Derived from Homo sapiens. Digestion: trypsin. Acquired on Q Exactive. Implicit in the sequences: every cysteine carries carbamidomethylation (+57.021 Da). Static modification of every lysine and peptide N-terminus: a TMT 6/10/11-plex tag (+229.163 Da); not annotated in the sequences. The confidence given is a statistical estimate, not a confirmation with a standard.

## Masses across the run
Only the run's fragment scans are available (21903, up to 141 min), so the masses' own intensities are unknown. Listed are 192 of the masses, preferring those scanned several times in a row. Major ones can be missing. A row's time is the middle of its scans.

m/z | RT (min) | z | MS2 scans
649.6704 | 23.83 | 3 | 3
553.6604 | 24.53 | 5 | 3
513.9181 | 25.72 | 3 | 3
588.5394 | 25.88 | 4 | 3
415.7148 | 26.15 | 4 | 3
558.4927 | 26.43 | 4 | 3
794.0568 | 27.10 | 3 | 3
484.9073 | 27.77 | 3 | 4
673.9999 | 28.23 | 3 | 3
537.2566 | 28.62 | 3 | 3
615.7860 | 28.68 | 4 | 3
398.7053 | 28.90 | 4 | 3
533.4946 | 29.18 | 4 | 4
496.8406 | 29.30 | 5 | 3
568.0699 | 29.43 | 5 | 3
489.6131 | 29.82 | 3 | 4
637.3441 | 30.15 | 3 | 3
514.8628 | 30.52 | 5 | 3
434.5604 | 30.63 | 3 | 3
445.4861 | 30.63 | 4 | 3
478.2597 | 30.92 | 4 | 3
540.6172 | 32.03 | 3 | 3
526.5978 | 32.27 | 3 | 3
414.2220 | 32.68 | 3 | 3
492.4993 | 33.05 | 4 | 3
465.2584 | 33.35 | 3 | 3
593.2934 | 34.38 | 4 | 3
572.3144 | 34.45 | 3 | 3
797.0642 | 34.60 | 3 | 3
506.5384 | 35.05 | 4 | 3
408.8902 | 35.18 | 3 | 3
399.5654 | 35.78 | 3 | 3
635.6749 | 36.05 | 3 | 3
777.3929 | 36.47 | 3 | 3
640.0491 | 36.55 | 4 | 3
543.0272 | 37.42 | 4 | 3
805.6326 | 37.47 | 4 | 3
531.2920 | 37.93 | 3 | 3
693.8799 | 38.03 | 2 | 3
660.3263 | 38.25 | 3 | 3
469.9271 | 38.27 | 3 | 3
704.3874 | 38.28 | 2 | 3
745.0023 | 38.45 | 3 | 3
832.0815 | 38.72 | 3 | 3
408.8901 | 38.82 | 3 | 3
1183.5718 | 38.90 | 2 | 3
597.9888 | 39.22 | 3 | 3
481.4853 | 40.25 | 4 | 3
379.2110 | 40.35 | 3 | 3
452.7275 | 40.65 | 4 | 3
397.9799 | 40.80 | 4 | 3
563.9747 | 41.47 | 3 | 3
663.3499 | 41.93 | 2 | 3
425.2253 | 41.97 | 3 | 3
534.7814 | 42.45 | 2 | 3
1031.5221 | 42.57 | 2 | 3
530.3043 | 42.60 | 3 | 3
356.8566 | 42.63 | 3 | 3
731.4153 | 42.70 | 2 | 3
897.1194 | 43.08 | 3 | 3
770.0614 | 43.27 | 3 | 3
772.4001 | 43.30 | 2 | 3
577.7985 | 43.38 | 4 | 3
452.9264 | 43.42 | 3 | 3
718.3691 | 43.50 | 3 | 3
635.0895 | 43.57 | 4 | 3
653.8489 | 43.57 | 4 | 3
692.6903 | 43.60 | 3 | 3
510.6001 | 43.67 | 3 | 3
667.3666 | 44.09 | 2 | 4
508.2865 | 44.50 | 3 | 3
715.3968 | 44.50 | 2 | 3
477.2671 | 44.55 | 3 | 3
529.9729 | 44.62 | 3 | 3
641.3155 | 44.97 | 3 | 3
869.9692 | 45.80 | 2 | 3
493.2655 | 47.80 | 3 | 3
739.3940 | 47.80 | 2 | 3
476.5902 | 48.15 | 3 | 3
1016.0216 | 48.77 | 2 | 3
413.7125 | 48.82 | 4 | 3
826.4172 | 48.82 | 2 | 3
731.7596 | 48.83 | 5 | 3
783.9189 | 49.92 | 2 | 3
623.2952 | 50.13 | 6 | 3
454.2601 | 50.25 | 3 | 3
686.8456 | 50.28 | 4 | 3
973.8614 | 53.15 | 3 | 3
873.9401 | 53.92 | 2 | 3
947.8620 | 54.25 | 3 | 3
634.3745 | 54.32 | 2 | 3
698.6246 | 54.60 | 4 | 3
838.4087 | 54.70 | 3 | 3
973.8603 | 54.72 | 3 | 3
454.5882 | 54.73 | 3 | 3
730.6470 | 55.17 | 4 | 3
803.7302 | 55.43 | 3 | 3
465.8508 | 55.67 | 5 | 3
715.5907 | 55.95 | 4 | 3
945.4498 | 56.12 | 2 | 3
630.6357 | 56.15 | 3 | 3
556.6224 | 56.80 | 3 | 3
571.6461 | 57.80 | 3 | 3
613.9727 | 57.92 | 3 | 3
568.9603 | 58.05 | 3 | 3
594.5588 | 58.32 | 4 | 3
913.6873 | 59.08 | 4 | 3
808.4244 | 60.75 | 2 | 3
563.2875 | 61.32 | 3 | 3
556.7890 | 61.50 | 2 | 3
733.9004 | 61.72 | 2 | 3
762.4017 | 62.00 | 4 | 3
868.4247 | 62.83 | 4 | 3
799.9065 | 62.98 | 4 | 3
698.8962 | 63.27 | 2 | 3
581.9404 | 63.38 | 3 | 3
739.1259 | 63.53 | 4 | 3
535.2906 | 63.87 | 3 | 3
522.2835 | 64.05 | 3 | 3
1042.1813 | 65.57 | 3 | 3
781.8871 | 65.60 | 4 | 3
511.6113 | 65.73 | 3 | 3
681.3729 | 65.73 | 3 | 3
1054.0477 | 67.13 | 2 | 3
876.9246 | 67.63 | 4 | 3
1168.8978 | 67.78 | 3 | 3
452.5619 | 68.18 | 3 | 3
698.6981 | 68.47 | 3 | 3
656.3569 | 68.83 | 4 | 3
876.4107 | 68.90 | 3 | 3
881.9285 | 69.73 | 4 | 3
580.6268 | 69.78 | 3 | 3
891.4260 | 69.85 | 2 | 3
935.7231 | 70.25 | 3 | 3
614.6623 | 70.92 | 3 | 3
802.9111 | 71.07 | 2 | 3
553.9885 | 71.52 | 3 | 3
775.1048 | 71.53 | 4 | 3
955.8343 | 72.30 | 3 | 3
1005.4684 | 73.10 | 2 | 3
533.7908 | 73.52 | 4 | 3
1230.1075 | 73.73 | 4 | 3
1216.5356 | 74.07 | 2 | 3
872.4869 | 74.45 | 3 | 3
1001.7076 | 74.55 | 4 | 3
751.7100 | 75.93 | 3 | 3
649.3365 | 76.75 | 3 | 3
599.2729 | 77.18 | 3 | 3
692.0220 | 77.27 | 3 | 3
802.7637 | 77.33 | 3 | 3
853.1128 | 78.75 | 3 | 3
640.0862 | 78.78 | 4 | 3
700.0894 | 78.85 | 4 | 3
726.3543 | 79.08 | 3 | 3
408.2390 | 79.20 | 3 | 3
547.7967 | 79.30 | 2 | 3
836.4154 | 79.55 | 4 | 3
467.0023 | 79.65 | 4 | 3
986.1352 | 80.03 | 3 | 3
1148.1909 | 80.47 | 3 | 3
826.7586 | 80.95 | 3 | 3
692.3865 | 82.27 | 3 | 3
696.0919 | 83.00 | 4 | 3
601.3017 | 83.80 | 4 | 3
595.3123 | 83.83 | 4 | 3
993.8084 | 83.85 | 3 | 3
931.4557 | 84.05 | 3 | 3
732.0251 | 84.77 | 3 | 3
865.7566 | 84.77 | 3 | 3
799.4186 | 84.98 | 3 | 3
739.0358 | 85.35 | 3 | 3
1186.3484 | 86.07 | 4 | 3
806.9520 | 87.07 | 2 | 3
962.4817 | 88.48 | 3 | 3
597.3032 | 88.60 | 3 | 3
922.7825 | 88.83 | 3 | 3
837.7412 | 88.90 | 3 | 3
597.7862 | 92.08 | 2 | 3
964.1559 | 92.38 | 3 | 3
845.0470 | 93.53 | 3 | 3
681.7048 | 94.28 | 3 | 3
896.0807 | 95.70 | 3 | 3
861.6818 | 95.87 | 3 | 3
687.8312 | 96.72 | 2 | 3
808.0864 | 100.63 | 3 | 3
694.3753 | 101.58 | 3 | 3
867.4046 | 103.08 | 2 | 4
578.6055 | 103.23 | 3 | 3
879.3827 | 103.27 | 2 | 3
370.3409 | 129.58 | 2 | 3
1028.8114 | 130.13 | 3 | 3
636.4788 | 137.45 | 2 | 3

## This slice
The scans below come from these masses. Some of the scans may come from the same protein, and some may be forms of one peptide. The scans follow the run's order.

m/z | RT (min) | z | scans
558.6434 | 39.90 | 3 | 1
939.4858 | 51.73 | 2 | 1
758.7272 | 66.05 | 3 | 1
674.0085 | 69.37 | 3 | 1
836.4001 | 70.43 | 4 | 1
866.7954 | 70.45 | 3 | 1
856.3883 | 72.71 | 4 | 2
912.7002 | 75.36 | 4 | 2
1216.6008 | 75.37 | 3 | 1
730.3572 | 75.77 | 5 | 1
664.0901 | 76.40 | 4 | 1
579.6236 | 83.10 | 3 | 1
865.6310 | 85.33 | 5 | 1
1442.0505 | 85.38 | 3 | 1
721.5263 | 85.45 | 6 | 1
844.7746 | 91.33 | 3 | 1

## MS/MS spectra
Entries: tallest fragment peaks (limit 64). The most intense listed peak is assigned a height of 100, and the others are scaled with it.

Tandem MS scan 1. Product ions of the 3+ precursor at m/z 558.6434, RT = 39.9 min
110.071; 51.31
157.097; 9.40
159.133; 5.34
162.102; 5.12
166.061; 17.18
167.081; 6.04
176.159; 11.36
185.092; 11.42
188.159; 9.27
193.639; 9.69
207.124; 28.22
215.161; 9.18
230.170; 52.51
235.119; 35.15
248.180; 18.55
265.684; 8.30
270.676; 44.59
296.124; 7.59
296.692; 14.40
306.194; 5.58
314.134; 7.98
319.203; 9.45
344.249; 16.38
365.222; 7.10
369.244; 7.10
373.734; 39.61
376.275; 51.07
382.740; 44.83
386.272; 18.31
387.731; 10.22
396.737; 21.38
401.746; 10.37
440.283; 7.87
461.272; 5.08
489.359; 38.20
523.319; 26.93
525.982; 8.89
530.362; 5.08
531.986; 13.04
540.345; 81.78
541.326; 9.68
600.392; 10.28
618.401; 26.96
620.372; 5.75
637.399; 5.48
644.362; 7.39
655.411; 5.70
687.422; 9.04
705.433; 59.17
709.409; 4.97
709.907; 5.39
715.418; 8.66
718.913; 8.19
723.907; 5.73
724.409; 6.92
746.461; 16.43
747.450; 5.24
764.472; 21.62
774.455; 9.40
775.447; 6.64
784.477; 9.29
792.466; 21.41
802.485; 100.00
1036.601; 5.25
Peak labels: 376.28 is y1, 489.36 is y2, 618.40 is y3, 705.43 is y4, 802.49 is y5, 401.75 is y5(2+), 1036.60 is y7, 386.27 is b1, 193.64 is b1(2+), 600.39 is y3-H2O, 687.42 is y4-H2O, 784.48 is y5-H2O, 461.27 is y6-H2O(2+), 440.28 is b2-NH3, 540.35 is b3-H3PO4, 270.68 is b3-H3PO4(2+), 637.40 is b4-H3PO4, 319.20 is b4-H3PO4(2+), 774.46 is b5-H3PO4, 387.73 is b5-H3PO4(2+), 525.98 is parent-H3PO4(3+), 157.10 is int(PS-CO), 167.08 is int(PS-H2O), 185.09 is int(PS), 207.12 is int(PH-CO), 235.12 is int(PH), 296.12 is int(PSE-H2O), 314.13 is int(PSE), 110.07 is H immonium, 230.17 is intact tag
Leading candidate: RAT(ph)PHPSELK - very high

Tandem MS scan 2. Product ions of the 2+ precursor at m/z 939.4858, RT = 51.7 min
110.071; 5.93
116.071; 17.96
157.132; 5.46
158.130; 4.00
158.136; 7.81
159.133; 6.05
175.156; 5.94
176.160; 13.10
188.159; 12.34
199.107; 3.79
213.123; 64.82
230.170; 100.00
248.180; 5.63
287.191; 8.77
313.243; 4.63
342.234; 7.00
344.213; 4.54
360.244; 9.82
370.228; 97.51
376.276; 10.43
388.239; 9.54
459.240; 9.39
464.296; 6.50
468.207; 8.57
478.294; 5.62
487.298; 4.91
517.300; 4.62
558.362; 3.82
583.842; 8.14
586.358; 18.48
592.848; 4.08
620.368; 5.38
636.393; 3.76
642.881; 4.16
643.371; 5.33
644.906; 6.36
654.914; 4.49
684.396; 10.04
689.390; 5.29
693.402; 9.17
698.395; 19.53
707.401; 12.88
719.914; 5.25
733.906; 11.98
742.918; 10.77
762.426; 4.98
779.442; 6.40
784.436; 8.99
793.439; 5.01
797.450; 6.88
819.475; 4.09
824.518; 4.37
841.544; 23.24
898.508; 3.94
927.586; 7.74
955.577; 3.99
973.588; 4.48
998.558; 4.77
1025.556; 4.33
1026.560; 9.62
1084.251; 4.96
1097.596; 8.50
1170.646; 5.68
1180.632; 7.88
Peak labels: 116.07 is y1, 213.12 is y2, 287.19 is b1, 388.24 is b2, 973.59 is b5, 592.85 is b7(2+), 643.37 is b8(2+), 707.40 is b9(2+), 742.92 is b10(2+), 370.23 is b2-H2O, 955.58 is b5-H2O, 583.84 is b7-H2O(2+), 698.40 is b9-H2O(2+), 733.91 is b10-H2O(2+), 784.44 is b11-H3PO4(2+), 360.24 is a2, 199.11 is int(TP), 586.36 is int(PMK), 797.45 is int(PMKPN), 230.17 is intact tag
Leading candidate: GTPMKPNTQAT(ph)PP - very high

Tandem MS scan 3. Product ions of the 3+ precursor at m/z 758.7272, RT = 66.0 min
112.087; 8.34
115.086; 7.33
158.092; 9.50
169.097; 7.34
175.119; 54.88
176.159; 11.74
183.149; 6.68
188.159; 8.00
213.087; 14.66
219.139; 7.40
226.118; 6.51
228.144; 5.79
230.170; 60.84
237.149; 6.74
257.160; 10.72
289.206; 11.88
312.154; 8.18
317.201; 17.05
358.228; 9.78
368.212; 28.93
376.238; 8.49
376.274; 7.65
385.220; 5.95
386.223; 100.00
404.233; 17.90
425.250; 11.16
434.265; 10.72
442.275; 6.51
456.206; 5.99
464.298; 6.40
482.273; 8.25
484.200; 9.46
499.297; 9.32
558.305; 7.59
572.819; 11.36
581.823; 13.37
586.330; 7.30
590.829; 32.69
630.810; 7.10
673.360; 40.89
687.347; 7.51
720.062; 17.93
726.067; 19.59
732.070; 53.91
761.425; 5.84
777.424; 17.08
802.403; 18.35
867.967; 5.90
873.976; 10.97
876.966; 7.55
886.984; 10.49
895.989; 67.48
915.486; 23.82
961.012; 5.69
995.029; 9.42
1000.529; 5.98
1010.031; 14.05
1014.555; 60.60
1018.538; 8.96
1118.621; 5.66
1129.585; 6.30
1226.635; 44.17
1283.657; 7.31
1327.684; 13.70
Peak labels: 175.12 is y1, 442.28 is y4, 499.30 is y5, 586.33 is y6, 673.36 is y7, 802.40 is y8, 915.49 is y9, 1014.56 is y10, 1129.59 is y11, 1226.64 is y12, 1327.68 is y13, 895.99 is y17(2+), 317.20 is b1, 484.20 is b2, 630.81 is b9(2+), 158.09 is y1-NH3, 257.16 is y2-NH3, 425.25 is y4-NH3, 482.27 is y5-NH3, 886.98 is y17-H2O(2+), 386.22 is b2-H3PO4, 581.82 is b9-H3PO4(2+), 867.97 is b15-H3PO4(2+), 289.21 is a1, 456.21 is a2, 726.07 is parent-H3PO4(3+), 169.10 is int(PA), 213.09 is int(PD), 226.12 is int(GPA), 312.15 is int(PDV), 464.30 is int(PPLR), 112.09 is R-NH3 immonium, 230.17 is intact tag
Leading candidate: SS(ph)PPLRTPDVLESSGPAVR - high / SSPPLRT(ph)PDVLESSGPAVR - very low
The peaks do not settle the modification site.

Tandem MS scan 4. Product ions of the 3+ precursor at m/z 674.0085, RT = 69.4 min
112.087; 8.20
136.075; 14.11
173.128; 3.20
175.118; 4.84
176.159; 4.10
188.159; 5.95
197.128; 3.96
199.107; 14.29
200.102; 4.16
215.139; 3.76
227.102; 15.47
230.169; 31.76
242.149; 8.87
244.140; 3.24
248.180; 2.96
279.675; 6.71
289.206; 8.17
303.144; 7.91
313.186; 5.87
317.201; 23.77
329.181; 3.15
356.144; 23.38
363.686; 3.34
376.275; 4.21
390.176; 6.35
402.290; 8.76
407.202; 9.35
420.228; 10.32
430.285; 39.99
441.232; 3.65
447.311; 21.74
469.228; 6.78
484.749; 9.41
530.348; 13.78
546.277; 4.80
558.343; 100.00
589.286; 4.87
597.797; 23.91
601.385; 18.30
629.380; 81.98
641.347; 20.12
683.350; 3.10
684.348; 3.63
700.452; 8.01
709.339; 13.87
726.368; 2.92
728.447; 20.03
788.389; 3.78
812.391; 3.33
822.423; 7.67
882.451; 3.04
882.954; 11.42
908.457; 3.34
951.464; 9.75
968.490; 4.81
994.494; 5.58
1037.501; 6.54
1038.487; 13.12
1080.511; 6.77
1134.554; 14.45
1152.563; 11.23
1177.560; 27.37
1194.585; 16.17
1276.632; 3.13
Peak labels: 175.12 is y1, 317.20 is b1, 430.29 is b2, 558.34 is b3, 629.38 is b4, 728.45 is b5, 244.14 is y2-H3PO4, 407.20 is y3-H3PO4, 726.37 is y5-H3PO4, 363.69 is y5-H3PO4(2+), 420.23 is y6-H3PO4(2+), 968.49 is y7-H3PO4, 484.75 is y7-H3PO4(2+), 1194.59 is y9-H3PO4, 597.80 is y9-H3PO4(2+), 289.21 is a1, 402.29 is a2, 530.35 is a3, 601.39 is a4, 700.45 is a5, 641.35 is parent-H3PO4(3+), 197.13 is int(VP), 199.11 is int(PE-CO), 200.10 is int(QA), 227.10 is int(PE), 242.15 is int(LQ), 313.19 is int(LQA), 356.14 is int(PEE), 469.23 is int(PEEI), 788.39 is int(PEEIYR), 112.09 is R-NH3 immonium, 136.08 is Y immonium, 230.17 is intact tag
Leading candidate: SLQAVPEEIYRYS(ph)R - moderate

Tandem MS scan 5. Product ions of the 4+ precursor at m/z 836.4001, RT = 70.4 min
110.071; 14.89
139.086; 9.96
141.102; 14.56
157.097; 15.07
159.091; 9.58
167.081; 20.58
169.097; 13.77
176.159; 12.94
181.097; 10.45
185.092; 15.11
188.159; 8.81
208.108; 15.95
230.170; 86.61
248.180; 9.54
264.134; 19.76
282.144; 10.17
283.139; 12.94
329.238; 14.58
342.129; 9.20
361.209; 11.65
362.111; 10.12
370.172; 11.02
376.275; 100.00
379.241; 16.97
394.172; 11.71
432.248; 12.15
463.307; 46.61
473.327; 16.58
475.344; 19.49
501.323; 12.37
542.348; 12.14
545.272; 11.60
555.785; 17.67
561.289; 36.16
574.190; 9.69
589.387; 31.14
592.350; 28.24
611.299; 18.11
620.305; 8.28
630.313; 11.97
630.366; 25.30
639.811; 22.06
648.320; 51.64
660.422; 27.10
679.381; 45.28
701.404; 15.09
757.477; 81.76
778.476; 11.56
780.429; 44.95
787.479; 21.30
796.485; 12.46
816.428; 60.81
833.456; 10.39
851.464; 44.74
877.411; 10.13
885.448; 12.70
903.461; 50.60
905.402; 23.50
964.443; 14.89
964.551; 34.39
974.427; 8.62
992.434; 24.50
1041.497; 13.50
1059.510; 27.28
Peak labels: 376.28 is y1, 475.34 is y2, 589.39 is y3, 660.42 is y4, 757.48 is y5, 379.24 is y5(2+), 361.21 is b1, 432.25 is b2, 561.29 is b3, 648.32 is b4, 905.40 is b6, 992.43 is b7, 630.31 is b4-H2O, 974.43 is b7-H2O, 877.41 is a6, 964.44 is a7, 264.13 is int(PPS-H2O), 282.14 is int(PPS), 283.14 is int(PAN), 342.13 is int(PDE), 362.11 is int(PPS(ph)), 370.17 is int(PSGQ), 574.19 is int(PPS(ph)PD), 230.17 is intact tag
Leading candidate: MAESPCSPSGQQPPSPPS(ph)PDELPANVK - moderate / MAESPCSPSGQQPPS(ph)PPSPDELPANVK - very low
The peaks do not settle the modification site.

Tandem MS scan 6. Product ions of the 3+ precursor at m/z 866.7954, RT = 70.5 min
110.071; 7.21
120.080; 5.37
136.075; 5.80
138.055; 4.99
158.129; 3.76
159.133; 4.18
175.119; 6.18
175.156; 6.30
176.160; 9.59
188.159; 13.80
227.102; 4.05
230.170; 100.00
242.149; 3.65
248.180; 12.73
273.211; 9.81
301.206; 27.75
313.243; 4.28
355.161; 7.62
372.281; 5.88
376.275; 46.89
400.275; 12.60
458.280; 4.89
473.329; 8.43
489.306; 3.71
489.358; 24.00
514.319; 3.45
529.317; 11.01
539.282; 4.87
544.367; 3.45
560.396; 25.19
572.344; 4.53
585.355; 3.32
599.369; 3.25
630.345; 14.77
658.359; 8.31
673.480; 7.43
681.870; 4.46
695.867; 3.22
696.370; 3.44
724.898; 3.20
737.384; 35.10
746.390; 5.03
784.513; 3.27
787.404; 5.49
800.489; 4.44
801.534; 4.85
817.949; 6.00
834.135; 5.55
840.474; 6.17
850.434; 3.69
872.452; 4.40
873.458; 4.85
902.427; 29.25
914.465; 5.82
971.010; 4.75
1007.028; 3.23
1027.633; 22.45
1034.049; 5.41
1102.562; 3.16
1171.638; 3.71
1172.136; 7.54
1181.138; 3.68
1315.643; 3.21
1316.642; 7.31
Peak labels: 376.28 is y1, 489.36 is y2, 560.40 is y3, 673.48 is y4, 801.53 is y5, 1027.63 is y7, 514.32 is y7(2+), 971.01 is y12(2+), 301.21 is b1, 400.28 is b2, 529.32 is b3, 658.36 is b4, 787.40 is b5, 902.43 is b6, 630.35 is b7(2+), 695.87 is b8(2+), 784.51 is y5-NH3, 737.38 is b9-H3PO4(2+), 850.43 is b11-H3PO4(2+), 914.47 is b12-H3PO4(2+), 273.21 is a1, 372.28 is a2, 834.14 is parent-H3PO4(3+), 227.10 is int(PE), 242.15 is int(QL), 355.16 is int(PEQ), 489.31 is int(KM), 539.28 is int(PEQLA), 230.17 is intact tag, 696.37 is b8(2+) isotope
Leading candidate: AVEEEDKMT(ph)PEQLAIK - very high

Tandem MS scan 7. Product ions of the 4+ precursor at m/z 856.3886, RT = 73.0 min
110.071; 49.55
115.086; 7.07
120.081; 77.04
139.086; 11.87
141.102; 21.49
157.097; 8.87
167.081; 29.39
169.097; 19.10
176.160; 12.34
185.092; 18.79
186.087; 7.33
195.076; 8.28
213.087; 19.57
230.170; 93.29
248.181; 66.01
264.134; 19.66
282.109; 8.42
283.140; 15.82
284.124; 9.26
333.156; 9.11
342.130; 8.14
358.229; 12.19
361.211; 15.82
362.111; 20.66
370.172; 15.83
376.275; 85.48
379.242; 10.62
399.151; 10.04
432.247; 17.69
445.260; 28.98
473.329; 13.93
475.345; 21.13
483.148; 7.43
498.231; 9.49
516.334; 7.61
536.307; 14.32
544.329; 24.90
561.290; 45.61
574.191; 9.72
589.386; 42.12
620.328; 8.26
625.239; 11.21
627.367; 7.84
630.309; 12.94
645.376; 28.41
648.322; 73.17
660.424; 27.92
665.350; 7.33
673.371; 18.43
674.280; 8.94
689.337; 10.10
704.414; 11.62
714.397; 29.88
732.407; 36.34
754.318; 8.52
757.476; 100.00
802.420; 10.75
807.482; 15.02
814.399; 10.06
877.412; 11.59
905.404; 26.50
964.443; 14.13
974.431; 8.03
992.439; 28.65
Peak labels: 376.28 is y1, 475.35 is y2, 589.39 is y3, 660.42 is y4, 757.48 is y5, 379.24 is y5(2+), 361.21 is b1, 432.25 is b2, 561.29 is b3, 648.32 is b4, 905.40 is b6, 992.44 is b7, 630.31 is b4-H2O, 974.43 is b7-H2O, 620.33 is a4, 877.41 is a6, 964.44 is a7, 283.14 is int(PAN), 342.13 is int(PDE), 362.11 is int(PPS(ph)), 370.17 is int(PSGQ), 498.23 is int(PSGQQ), 574.19 is int(PPS(ph)PD), 230.17 is intact tag
Leading candidate: MAESPCSPSGQQPPS(ph)PPS(ph)PDELPANVK - low / MAESPCSPS(ph)GQQPPS(ph)PPSPDELPANVK - very low / MAESPCSPS(ph)GQQPPSPPS(ph)PDELPANVK - very low
The peaks do not settle the modification site.

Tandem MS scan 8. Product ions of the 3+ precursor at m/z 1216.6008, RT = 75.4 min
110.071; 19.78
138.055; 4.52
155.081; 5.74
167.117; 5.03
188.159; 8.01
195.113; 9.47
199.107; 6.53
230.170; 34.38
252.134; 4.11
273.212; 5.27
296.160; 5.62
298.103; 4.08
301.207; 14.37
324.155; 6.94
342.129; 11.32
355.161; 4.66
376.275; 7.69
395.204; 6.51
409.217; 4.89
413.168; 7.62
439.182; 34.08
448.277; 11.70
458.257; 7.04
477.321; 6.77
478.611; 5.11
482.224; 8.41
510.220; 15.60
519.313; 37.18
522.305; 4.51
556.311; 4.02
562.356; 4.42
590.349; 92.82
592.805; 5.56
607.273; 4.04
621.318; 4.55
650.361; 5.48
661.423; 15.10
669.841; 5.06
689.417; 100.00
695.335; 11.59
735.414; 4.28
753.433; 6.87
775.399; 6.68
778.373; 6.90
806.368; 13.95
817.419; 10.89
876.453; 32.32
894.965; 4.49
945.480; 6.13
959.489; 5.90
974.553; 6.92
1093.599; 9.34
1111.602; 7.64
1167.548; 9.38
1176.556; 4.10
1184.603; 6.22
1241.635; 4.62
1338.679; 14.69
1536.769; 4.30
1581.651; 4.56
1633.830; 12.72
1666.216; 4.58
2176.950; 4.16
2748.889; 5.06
Peak labels: 409.22 is y3, 522.31 is y4, 650.36 is y5, 876.45 is y7, 301.21 is b1, 448.28 is b2, 519.31 is b3, 590.35 is b4, 689.42 is b5, 974.55 is b8, 1111.60 is b9, 556.31 is b9(2+), 775.40 is b13(2+), 894.97 is b16(2+), 945.48 is y8-H3PO4, 1184.60 is y11-H3PO4, 592.81 is y11-H3PO4(2+), 1241.64 is y12-H3PO4, 621.32 is y12-H3PO4(2+), 1338.68 is y13-H3PO4, 669.84 is y13-H3PO4(2+), 1536.77 is y15-H3PO4, 1633.83 is y16-H3PO4, 817.42 is y16-H3PO4(2+), 1093.60 is b9-H2O, 273.21 is a1, 562.36 is a4, 661.42 is a5, 155.08 is int(PG), 167.12 is int(PP-CO), 195.11 is int(PP), 199.11 is int(PT), 252.13 is int(PGP), 296.16 is int(PPT), 324.16 is int(PPE), 342.13 is int(PED), 355.16 is int(PEQ), 413.17 is int(PEDA), 439.18 is int(PPED), 510.22 is int(PPEDA), 607.27 is int(PPEDAP), 110.07 is H immonium, 230.17 is intact tag
Leading candidate: AFAAVPTSHPPEDAPAQPPTPGPAAS(ph)PEQLSFR - very high

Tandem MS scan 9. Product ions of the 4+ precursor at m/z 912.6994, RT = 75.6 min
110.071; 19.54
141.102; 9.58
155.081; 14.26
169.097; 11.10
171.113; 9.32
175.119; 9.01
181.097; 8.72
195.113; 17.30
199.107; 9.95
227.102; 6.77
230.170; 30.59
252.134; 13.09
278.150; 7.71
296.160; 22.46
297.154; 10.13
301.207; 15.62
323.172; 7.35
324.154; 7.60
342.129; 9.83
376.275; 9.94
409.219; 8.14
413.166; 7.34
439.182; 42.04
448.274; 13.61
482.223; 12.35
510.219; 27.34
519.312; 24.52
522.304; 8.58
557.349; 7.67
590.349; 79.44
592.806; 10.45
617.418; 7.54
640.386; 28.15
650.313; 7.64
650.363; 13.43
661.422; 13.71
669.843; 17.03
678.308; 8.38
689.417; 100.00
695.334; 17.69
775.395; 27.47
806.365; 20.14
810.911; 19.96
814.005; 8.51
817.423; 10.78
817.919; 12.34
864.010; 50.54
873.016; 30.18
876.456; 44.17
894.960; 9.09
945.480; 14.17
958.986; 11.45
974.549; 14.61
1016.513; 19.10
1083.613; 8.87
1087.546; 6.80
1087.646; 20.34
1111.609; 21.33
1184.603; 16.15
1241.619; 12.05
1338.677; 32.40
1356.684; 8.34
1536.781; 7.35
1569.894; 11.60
The same neutral mass as scan 8, at another charge and at about the same time. Shared peaks include scan 8's b8, b9, b13(2+), b16(2+), y3, y4, y5 and y7.
Peak labels: 175.12 is y1, 409.22 is y3, 522.30 is y4, 650.36 is y5, 876.46 is y7, 301.21 is b1, 448.27 is b2, 519.31 is b3, 590.35 is b4, 689.42 is b5, 974.55 is b8, 1111.61 is b9, 775.40 is b13(2+), 810.91 is b14(2+), 894.96 is b16(2+), 958.99 is b17(2+), 945.48 is y8-H3PO4, 1016.51 is y9-H3PO4, 1087.55 is y10-H3PO4, 1184.60 is y11-H3PO4, 592.81 is y11-H3PO4(2+), 1241.62 is y12-H3PO4, 1338.68 is y13-H3PO4, 669.84 is y13-H3PO4(2+), 1536.78 is y15-H3PO4, 817.42 is y16-H3PO4(2+), 661.42 is a5, 1083.61 is a9, 141.10 is int(AP-CO), 155.08 is int(PG), 169.10 is int(AP), 171.11 is int(AV), 181.10 is int(PT-H2O), 195.11 is int(PP), 199.11 is int(PT), 227.10 is int(PE), 252.13 is int(PGP), 278.15 is int(PPT-H2O), 296.16 is int(PPT), 297.15 is int(PAQ), 323.17 is int(QPP), 324.15 is int(PPE), 342.13 is int(PED), 413.17 is int(PEDA), 439.18 is int(PPED), 510.22 is int(PPEDA), 110.07 is H immonium, 230.17 is intact tag, 817.92 is y16-H3PO4(2+) isotope
Leading candidate: AFAAVPTSHPPEDAPAQPPTPGPAAS(ph)PEQLSFR - very high

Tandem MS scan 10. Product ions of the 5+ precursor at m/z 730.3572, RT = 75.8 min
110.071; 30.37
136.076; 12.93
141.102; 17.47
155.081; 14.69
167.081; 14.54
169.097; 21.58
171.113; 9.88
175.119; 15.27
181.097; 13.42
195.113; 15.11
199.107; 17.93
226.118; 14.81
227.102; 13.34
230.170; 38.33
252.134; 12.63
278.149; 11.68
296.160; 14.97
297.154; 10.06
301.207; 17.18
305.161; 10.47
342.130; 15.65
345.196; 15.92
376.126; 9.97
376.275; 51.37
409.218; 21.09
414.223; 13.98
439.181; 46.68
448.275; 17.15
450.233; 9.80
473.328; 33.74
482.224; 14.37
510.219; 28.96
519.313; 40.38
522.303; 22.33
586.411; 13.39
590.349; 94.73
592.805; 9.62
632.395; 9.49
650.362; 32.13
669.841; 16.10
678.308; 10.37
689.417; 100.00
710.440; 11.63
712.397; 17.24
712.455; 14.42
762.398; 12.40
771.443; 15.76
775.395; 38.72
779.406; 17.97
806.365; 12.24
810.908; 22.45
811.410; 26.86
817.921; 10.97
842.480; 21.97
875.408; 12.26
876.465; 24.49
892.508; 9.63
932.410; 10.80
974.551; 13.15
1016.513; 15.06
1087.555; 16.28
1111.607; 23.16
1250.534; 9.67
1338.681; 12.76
The same neutral mass as scan 9, at another charge and at about the same time. Shared peaks include scan 9's b8, b9, b13(2+), b14(2+), y1, y3, y4 and y5.
Peak labels: 175.12 is y1, 409.22 is y3, 522.30 is y4, 650.36 is y5, 779.41 is y6, 301.21 is b1, 448.28 is b2, 519.31 is b3, 590.35 is b4, 689.42 is b5, 974.55 is b8, 1111.61 is b9, 775.40 is b13(2+), 810.91 is b14(2+), 305.16 is y2-NH3, 1016.51 is y9-H3PO4, 1087.56 is y10-H3PO4, 592.81 is y11-H3PO4(2+), 1338.68 is y13-H3PO4, 669.84 is y13-H3PO4(2+), 141.10 is int(AP-CO), 155.08 is int(PG), 169.10 is int(AP), 171.11 is int(AV), 181.10 is int(PT-H2O), 195.11 is int(PP), 199.11 is int(PT), 226.12 is int(QP), 227.10 is int(PE), 252.13 is int(PGP), 278.15 is int(PPT-H2O), 296.16 is int(PPT), 297.15 is int(PAQ), 342.13 is int(PED), 439.18 is int(PPED), 450.23 is int(PPTPG), 510.22 is int(PPEDA), 110.07 is H immonium, 230.17 is intact tag, 811.41 is b14(2+) isotope
Leading candidate: AFAAVPTSHPPEDAPAQPPTPGPAAS(ph)PEQLSFR - very high

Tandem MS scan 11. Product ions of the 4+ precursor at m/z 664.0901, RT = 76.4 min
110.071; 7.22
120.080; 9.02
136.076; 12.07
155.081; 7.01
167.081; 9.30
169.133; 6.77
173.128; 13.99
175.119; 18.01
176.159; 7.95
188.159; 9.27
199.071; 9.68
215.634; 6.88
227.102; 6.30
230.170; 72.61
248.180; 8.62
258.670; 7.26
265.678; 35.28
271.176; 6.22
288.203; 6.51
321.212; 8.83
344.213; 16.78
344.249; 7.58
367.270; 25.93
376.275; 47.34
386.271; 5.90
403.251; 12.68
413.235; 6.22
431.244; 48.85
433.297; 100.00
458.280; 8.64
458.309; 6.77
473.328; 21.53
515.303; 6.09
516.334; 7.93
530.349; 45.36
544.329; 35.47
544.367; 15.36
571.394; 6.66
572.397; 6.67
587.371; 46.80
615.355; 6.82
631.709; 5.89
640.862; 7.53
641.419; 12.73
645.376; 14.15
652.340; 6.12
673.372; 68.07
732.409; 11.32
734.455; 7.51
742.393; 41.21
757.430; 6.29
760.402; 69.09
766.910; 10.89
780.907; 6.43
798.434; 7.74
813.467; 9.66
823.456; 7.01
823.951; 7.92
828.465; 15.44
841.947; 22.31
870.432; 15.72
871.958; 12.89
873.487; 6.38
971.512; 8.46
Peak labels: 376.28 is y1, 433.30 is y2, 530.35 is y3, 265.68 is y3(2+), 587.37 is y4, 813.47 is y6, 344.21 is b1, 431.24 is b2, 544.33 is b3, 673.37 is b4, 760.40 is b5, 873.49 is b6, 780.91 is b12(2+), 640.86 is y10-H3PO4(2+), 798.43 is y13-H3PO4(2+), 841.95 is y14-H3PO4(2+), 413.24 is b2-H2O, 742.39 is b5-H2O, 871.96 is b14-H3PO4(2+), 403.25 is a2, 516.33 is a3, 645.38 is a4, 732.41 is a5, 155.08 is int(GP), 227.10 is int(PE), 230.17 is intact tag
Leading candidate: NSLESISSIDRELS(ph)PEGPGK - high

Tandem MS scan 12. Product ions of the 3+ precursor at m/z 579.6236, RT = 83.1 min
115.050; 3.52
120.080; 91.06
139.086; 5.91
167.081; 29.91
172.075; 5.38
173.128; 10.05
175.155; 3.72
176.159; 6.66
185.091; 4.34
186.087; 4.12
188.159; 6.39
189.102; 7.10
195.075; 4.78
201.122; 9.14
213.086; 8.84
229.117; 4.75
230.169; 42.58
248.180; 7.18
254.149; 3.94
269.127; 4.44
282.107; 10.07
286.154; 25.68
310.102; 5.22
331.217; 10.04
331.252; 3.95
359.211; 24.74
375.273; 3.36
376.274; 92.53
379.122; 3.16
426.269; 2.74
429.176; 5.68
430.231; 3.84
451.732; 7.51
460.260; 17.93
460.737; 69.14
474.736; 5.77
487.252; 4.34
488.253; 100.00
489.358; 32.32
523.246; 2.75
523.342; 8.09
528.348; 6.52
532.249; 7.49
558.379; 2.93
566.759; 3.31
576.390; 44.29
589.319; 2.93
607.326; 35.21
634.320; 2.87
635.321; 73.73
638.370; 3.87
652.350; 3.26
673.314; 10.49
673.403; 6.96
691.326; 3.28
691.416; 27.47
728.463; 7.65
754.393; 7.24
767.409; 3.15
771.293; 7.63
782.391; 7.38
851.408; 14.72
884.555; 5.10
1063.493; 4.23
Peak labels: 376.27 is y1, 489.36 is y2, 576.39 is y3, 691.42 is y4, 359.21 is b1, 488.25 is b2, 635.32 is b3, 782.39 is b4, 558.38 is y3-H2O, 673.40 is y4-H2O, 851.41 is b5-H3PO4, 1063.49 is b7-H3PO4, 331.22 is a1, 460.26 is a2, 607.33 is a3, 754.39 is a4, 173.13 is int(SL-CO), 185.09 is int(PD-CO), 201.12 is int(SL), 213.09 is int(PD), 120.08 is F immonium, 230.17 is intact tag
Leading candidate: EEFFS(ph)PDSLK - very high

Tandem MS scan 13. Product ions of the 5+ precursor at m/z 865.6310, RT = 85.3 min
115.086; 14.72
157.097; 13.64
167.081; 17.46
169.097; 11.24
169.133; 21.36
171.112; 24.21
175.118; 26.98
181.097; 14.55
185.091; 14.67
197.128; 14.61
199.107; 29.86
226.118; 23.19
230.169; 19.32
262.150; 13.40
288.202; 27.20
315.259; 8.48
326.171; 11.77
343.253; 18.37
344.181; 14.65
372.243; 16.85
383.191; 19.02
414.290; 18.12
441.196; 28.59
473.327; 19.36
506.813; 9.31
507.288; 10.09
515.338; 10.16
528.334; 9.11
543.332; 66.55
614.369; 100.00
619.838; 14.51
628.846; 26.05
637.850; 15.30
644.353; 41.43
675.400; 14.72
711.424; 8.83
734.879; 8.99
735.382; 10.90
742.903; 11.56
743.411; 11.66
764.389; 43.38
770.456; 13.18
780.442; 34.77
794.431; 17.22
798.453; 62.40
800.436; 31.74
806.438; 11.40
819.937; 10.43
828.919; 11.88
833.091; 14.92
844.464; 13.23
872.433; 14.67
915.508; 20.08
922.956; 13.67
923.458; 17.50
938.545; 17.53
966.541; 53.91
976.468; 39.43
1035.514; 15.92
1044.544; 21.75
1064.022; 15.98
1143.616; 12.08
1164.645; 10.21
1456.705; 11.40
Peak labels: 175.12 is y1, 288.20 is y2, 764.39 is y6, 976.47 is y8, 343.25 is b1, 414.29 is b2, 543.33 is b3, 614.37 is b4, 711.42 is b5, 798.45 is b6, 966.54 is b8, 1164.65 is b10, 734.88 is y13-H3PO4(2+), 828.92 is y15-H3PO4(2+), 872.43 is y16-H3PO4(2+), 922.96 is y17-H3PO4(2+), 1035.51 is y19-H3PO4(2+), 1064.02 is y20-H3PO4(2+), 780.44 is b6-H2O, 315.26 is a1, 515.34 is a3, 770.46 is a6, 938.55 is a8, 157.10 is int(PS-CO), 167.08 is int(PS-H2O), 169.10 is int(AP), 169.13 is int(PV-CO), 171.11 is int(LG), 181.10 is int(PT-H2O), 185.09 is int(PS), 197.13 is int(PV), 199.11 is int(PT), 226.12 is int(PQ), 326.17 is int(PVE), 383.19 is int(PTPS), 441.20 is int(PVED), 230.17 is intact tag, 735.38 is y13-H3PO4(2+) isotope, 923.46 is y17-H3PO4(2+) isotope
Leading candidate: LAEAPSPAPTPSPTPVEDLGPQTSTSPGRLS(ph)PDFAEELR - high

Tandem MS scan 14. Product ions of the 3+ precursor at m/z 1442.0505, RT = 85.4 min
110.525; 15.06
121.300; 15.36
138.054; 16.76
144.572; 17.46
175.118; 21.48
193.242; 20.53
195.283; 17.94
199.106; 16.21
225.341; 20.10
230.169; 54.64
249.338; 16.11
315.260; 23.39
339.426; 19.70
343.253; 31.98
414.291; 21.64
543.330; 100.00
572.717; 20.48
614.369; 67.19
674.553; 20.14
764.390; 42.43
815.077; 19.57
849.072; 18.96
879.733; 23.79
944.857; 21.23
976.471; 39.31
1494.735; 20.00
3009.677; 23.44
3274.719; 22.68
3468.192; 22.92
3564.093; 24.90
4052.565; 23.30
Peak labels: 175.12 is y1, 764.39 is y6, 976.47 is y8, 343.25 is b1, 414.29 is b2, 543.33 is b3, 614.37 is b4, 315.26 is a1, 199.11 is int(PT), 230.17 is intact tag
Leading candidate: LAEAPSPAPTPSPTPVEDLGPQTSTSPGRLS(ph)PDFAEELR - very low / LAEAPS(ph)PAPTPSPTPVEDLGPQTSTSPGRLSPDFAEELR - very low / LAEAPSPAPTPSPTPVEDLGPQTSTS(ph)PGRLSPDFAEELR - very low / LAEAPSPAPTPS(ph)PTPVEDLGPQTSTSPGRLSPDFAEELR - very low
The peaks do not settle the modification site.

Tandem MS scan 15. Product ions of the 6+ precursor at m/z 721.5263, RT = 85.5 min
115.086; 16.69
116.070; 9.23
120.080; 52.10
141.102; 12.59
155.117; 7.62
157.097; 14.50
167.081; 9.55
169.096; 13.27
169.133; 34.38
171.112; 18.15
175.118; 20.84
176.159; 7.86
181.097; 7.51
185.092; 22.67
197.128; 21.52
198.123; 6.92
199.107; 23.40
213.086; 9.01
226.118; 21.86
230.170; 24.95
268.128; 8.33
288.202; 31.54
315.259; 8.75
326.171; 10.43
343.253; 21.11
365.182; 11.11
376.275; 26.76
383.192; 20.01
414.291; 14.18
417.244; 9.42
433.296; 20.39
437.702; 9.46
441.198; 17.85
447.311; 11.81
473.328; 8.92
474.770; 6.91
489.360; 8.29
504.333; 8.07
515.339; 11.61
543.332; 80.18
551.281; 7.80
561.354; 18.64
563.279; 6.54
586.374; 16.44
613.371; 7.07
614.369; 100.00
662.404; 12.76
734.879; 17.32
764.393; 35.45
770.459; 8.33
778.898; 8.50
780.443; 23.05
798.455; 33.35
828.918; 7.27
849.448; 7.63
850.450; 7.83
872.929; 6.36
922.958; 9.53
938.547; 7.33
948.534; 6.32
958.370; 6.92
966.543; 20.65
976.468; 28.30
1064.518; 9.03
Same neutral mass as scan 13, in a different charge state and at about the same time. Shared peaks include that scan's b3, b4, b6, b8, y1, y2, y6 and y8.
Peak labels: 175.12 is y1, 288.20 is y2, 417.24 is y3, 764.39 is y6, 976.47 is y8, 343.25 is b1, 414.29 is b2, 543.33 is b3, 614.37 is b4, 798.46 is b6, 966.54 is b8, 734.88 is y13-H3PO4(2+), 828.92 is y15-H3PO4(2+), 922.96 is y17-H3PO4(2+), 780.44 is b6-H2O, 948.53 is b8-H2O, 315.26 is a1, 515.34 is a3, 586.37 is a4, 770.46 is a6, 938.55 is a8, 141.10 is int(AP-CO), 157.10 is int(PS-CO), 167.08 is int(PS-H2O), 169.10 is int(AP), 169.13 is int(PV-CO), 171.11 is int(LG), 181.10 is int(PT-H2O), 185.09 is int(PS), 197.13 is int(PV), 198.12 is int(PQ-CO), 199.11 is int(PT), 213.09 is int(PD), 226.12 is int(PQ), 326.17 is int(PVE), 383.19 is int(PTPS), 441.20 is int(PVED), 551.28 is int(PSPAPT), 120.08 is F immonium, 230.17 is intact tag
Leading candidate: LAEAPSPAPTPSPTPVEDLGPQTSTSPGRLS(ph)PDFAEELR - high

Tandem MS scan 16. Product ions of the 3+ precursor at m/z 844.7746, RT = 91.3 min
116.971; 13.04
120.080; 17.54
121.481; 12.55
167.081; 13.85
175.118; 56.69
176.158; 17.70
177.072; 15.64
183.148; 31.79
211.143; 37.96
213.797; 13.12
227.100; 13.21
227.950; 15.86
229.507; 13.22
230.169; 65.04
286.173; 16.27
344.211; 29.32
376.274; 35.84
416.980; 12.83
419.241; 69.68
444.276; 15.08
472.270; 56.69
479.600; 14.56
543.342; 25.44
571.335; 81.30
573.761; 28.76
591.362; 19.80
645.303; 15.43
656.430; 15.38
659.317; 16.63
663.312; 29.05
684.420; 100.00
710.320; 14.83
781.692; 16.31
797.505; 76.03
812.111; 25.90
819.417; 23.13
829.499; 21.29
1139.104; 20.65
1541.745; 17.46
Peak labels: 175.12 is y1, 419.24 is y3, 663.31 is y5, 573.76 is y9(2+), 344.21 is b1, 472.27 is b2, 571.34 is b3, 684.42 is b4, 797.51 is b5, 645.30 is y5-H2O, 819.42 is y14-H3PO4(2+), 444.28 is a2, 543.34 is a3, 656.43 is a4, 812.11 is parent-H3PO4(3+), 183.15 is int(IP-CO), 211.14 is int(IP), 230.17 is intact tag
Leading candidate: NQVIIPLVLS(ph)PDRDEDLMR - very high

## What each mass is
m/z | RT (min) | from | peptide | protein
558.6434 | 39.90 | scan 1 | RAT(ph)PHPSELK | SCRIB
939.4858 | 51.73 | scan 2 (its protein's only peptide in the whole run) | GTPMKPNTQAT(ph)PP | ICAM1 (rests on one peptide)
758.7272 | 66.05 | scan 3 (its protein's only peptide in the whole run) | SS(ph)PPLRTPDVLESSGPAVR (site uncertain) | RPS6KA4 (or a close relative) (rests on one peptide)
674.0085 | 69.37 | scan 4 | SLQAVPEEIYRYS(ph)R (uncertain) | SCRIB, if the peptide is right
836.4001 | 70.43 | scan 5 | MAESPCSPSGQQPPSPPS(ph)PDELPANVK (site uncertain) | SCRIB
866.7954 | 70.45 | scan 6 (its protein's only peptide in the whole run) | AVEEEDKMT(ph)PEQLAIK | PSMD14 (rests on one peptide)
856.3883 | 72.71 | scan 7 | MAESPCSPSGQQPPS(ph)PPS(ph)PDELPANVK (only a guess) | SCRIB, if the peptide is right
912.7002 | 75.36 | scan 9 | AFAAVPTSHPPEDAPAQPPTPGPAAS(ph)PEQLSFR | SCRIB
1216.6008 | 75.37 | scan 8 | AFAAVPTSHPPEDAPAQPPTPGPAAS(ph)PEQLSFR | SCRIB
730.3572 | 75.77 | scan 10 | AFAAVPTSHPPEDAPAQPPTPGPAAS(ph)PEQLSFR | SCRIB
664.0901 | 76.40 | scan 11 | NSLESISSIDRELS(ph)PEGPGK | SCRIB
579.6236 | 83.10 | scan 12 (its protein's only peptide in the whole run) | EEFFS(ph)PDSLK | ZBTB5 (rests on one peptide)
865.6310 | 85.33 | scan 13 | LAEAPSPAPTPSPTPVEDLGPQTSTSPGRLS(ph)PDFAEELR | a variant or close relative of SCRIB
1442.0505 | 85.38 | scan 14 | LAEAPSPAPTPSPTPVEDLGPQTSTSPGRLS(ph)PDFAEELR (only a guess) | a variant or close relative of SCRIB, if the peptide is right
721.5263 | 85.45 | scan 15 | LAEAPSPAPTPSPTPVEDLGPQTSTSPGRLS(ph)PDFAEELR | a variant or close relative of SCRIB
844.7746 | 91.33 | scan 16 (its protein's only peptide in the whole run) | NQVIIPLVLS(ph)PDRDEDLMR | MED8 (rests on one peptide)

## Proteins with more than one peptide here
- Scans 1, 5, 8, 9, 10, 11, 13 and 15: 5 peptides of Protein scribble homolog (SCRIB, Q14160) or of its close relatives. Scans 4, 7 and 14 may belong here too.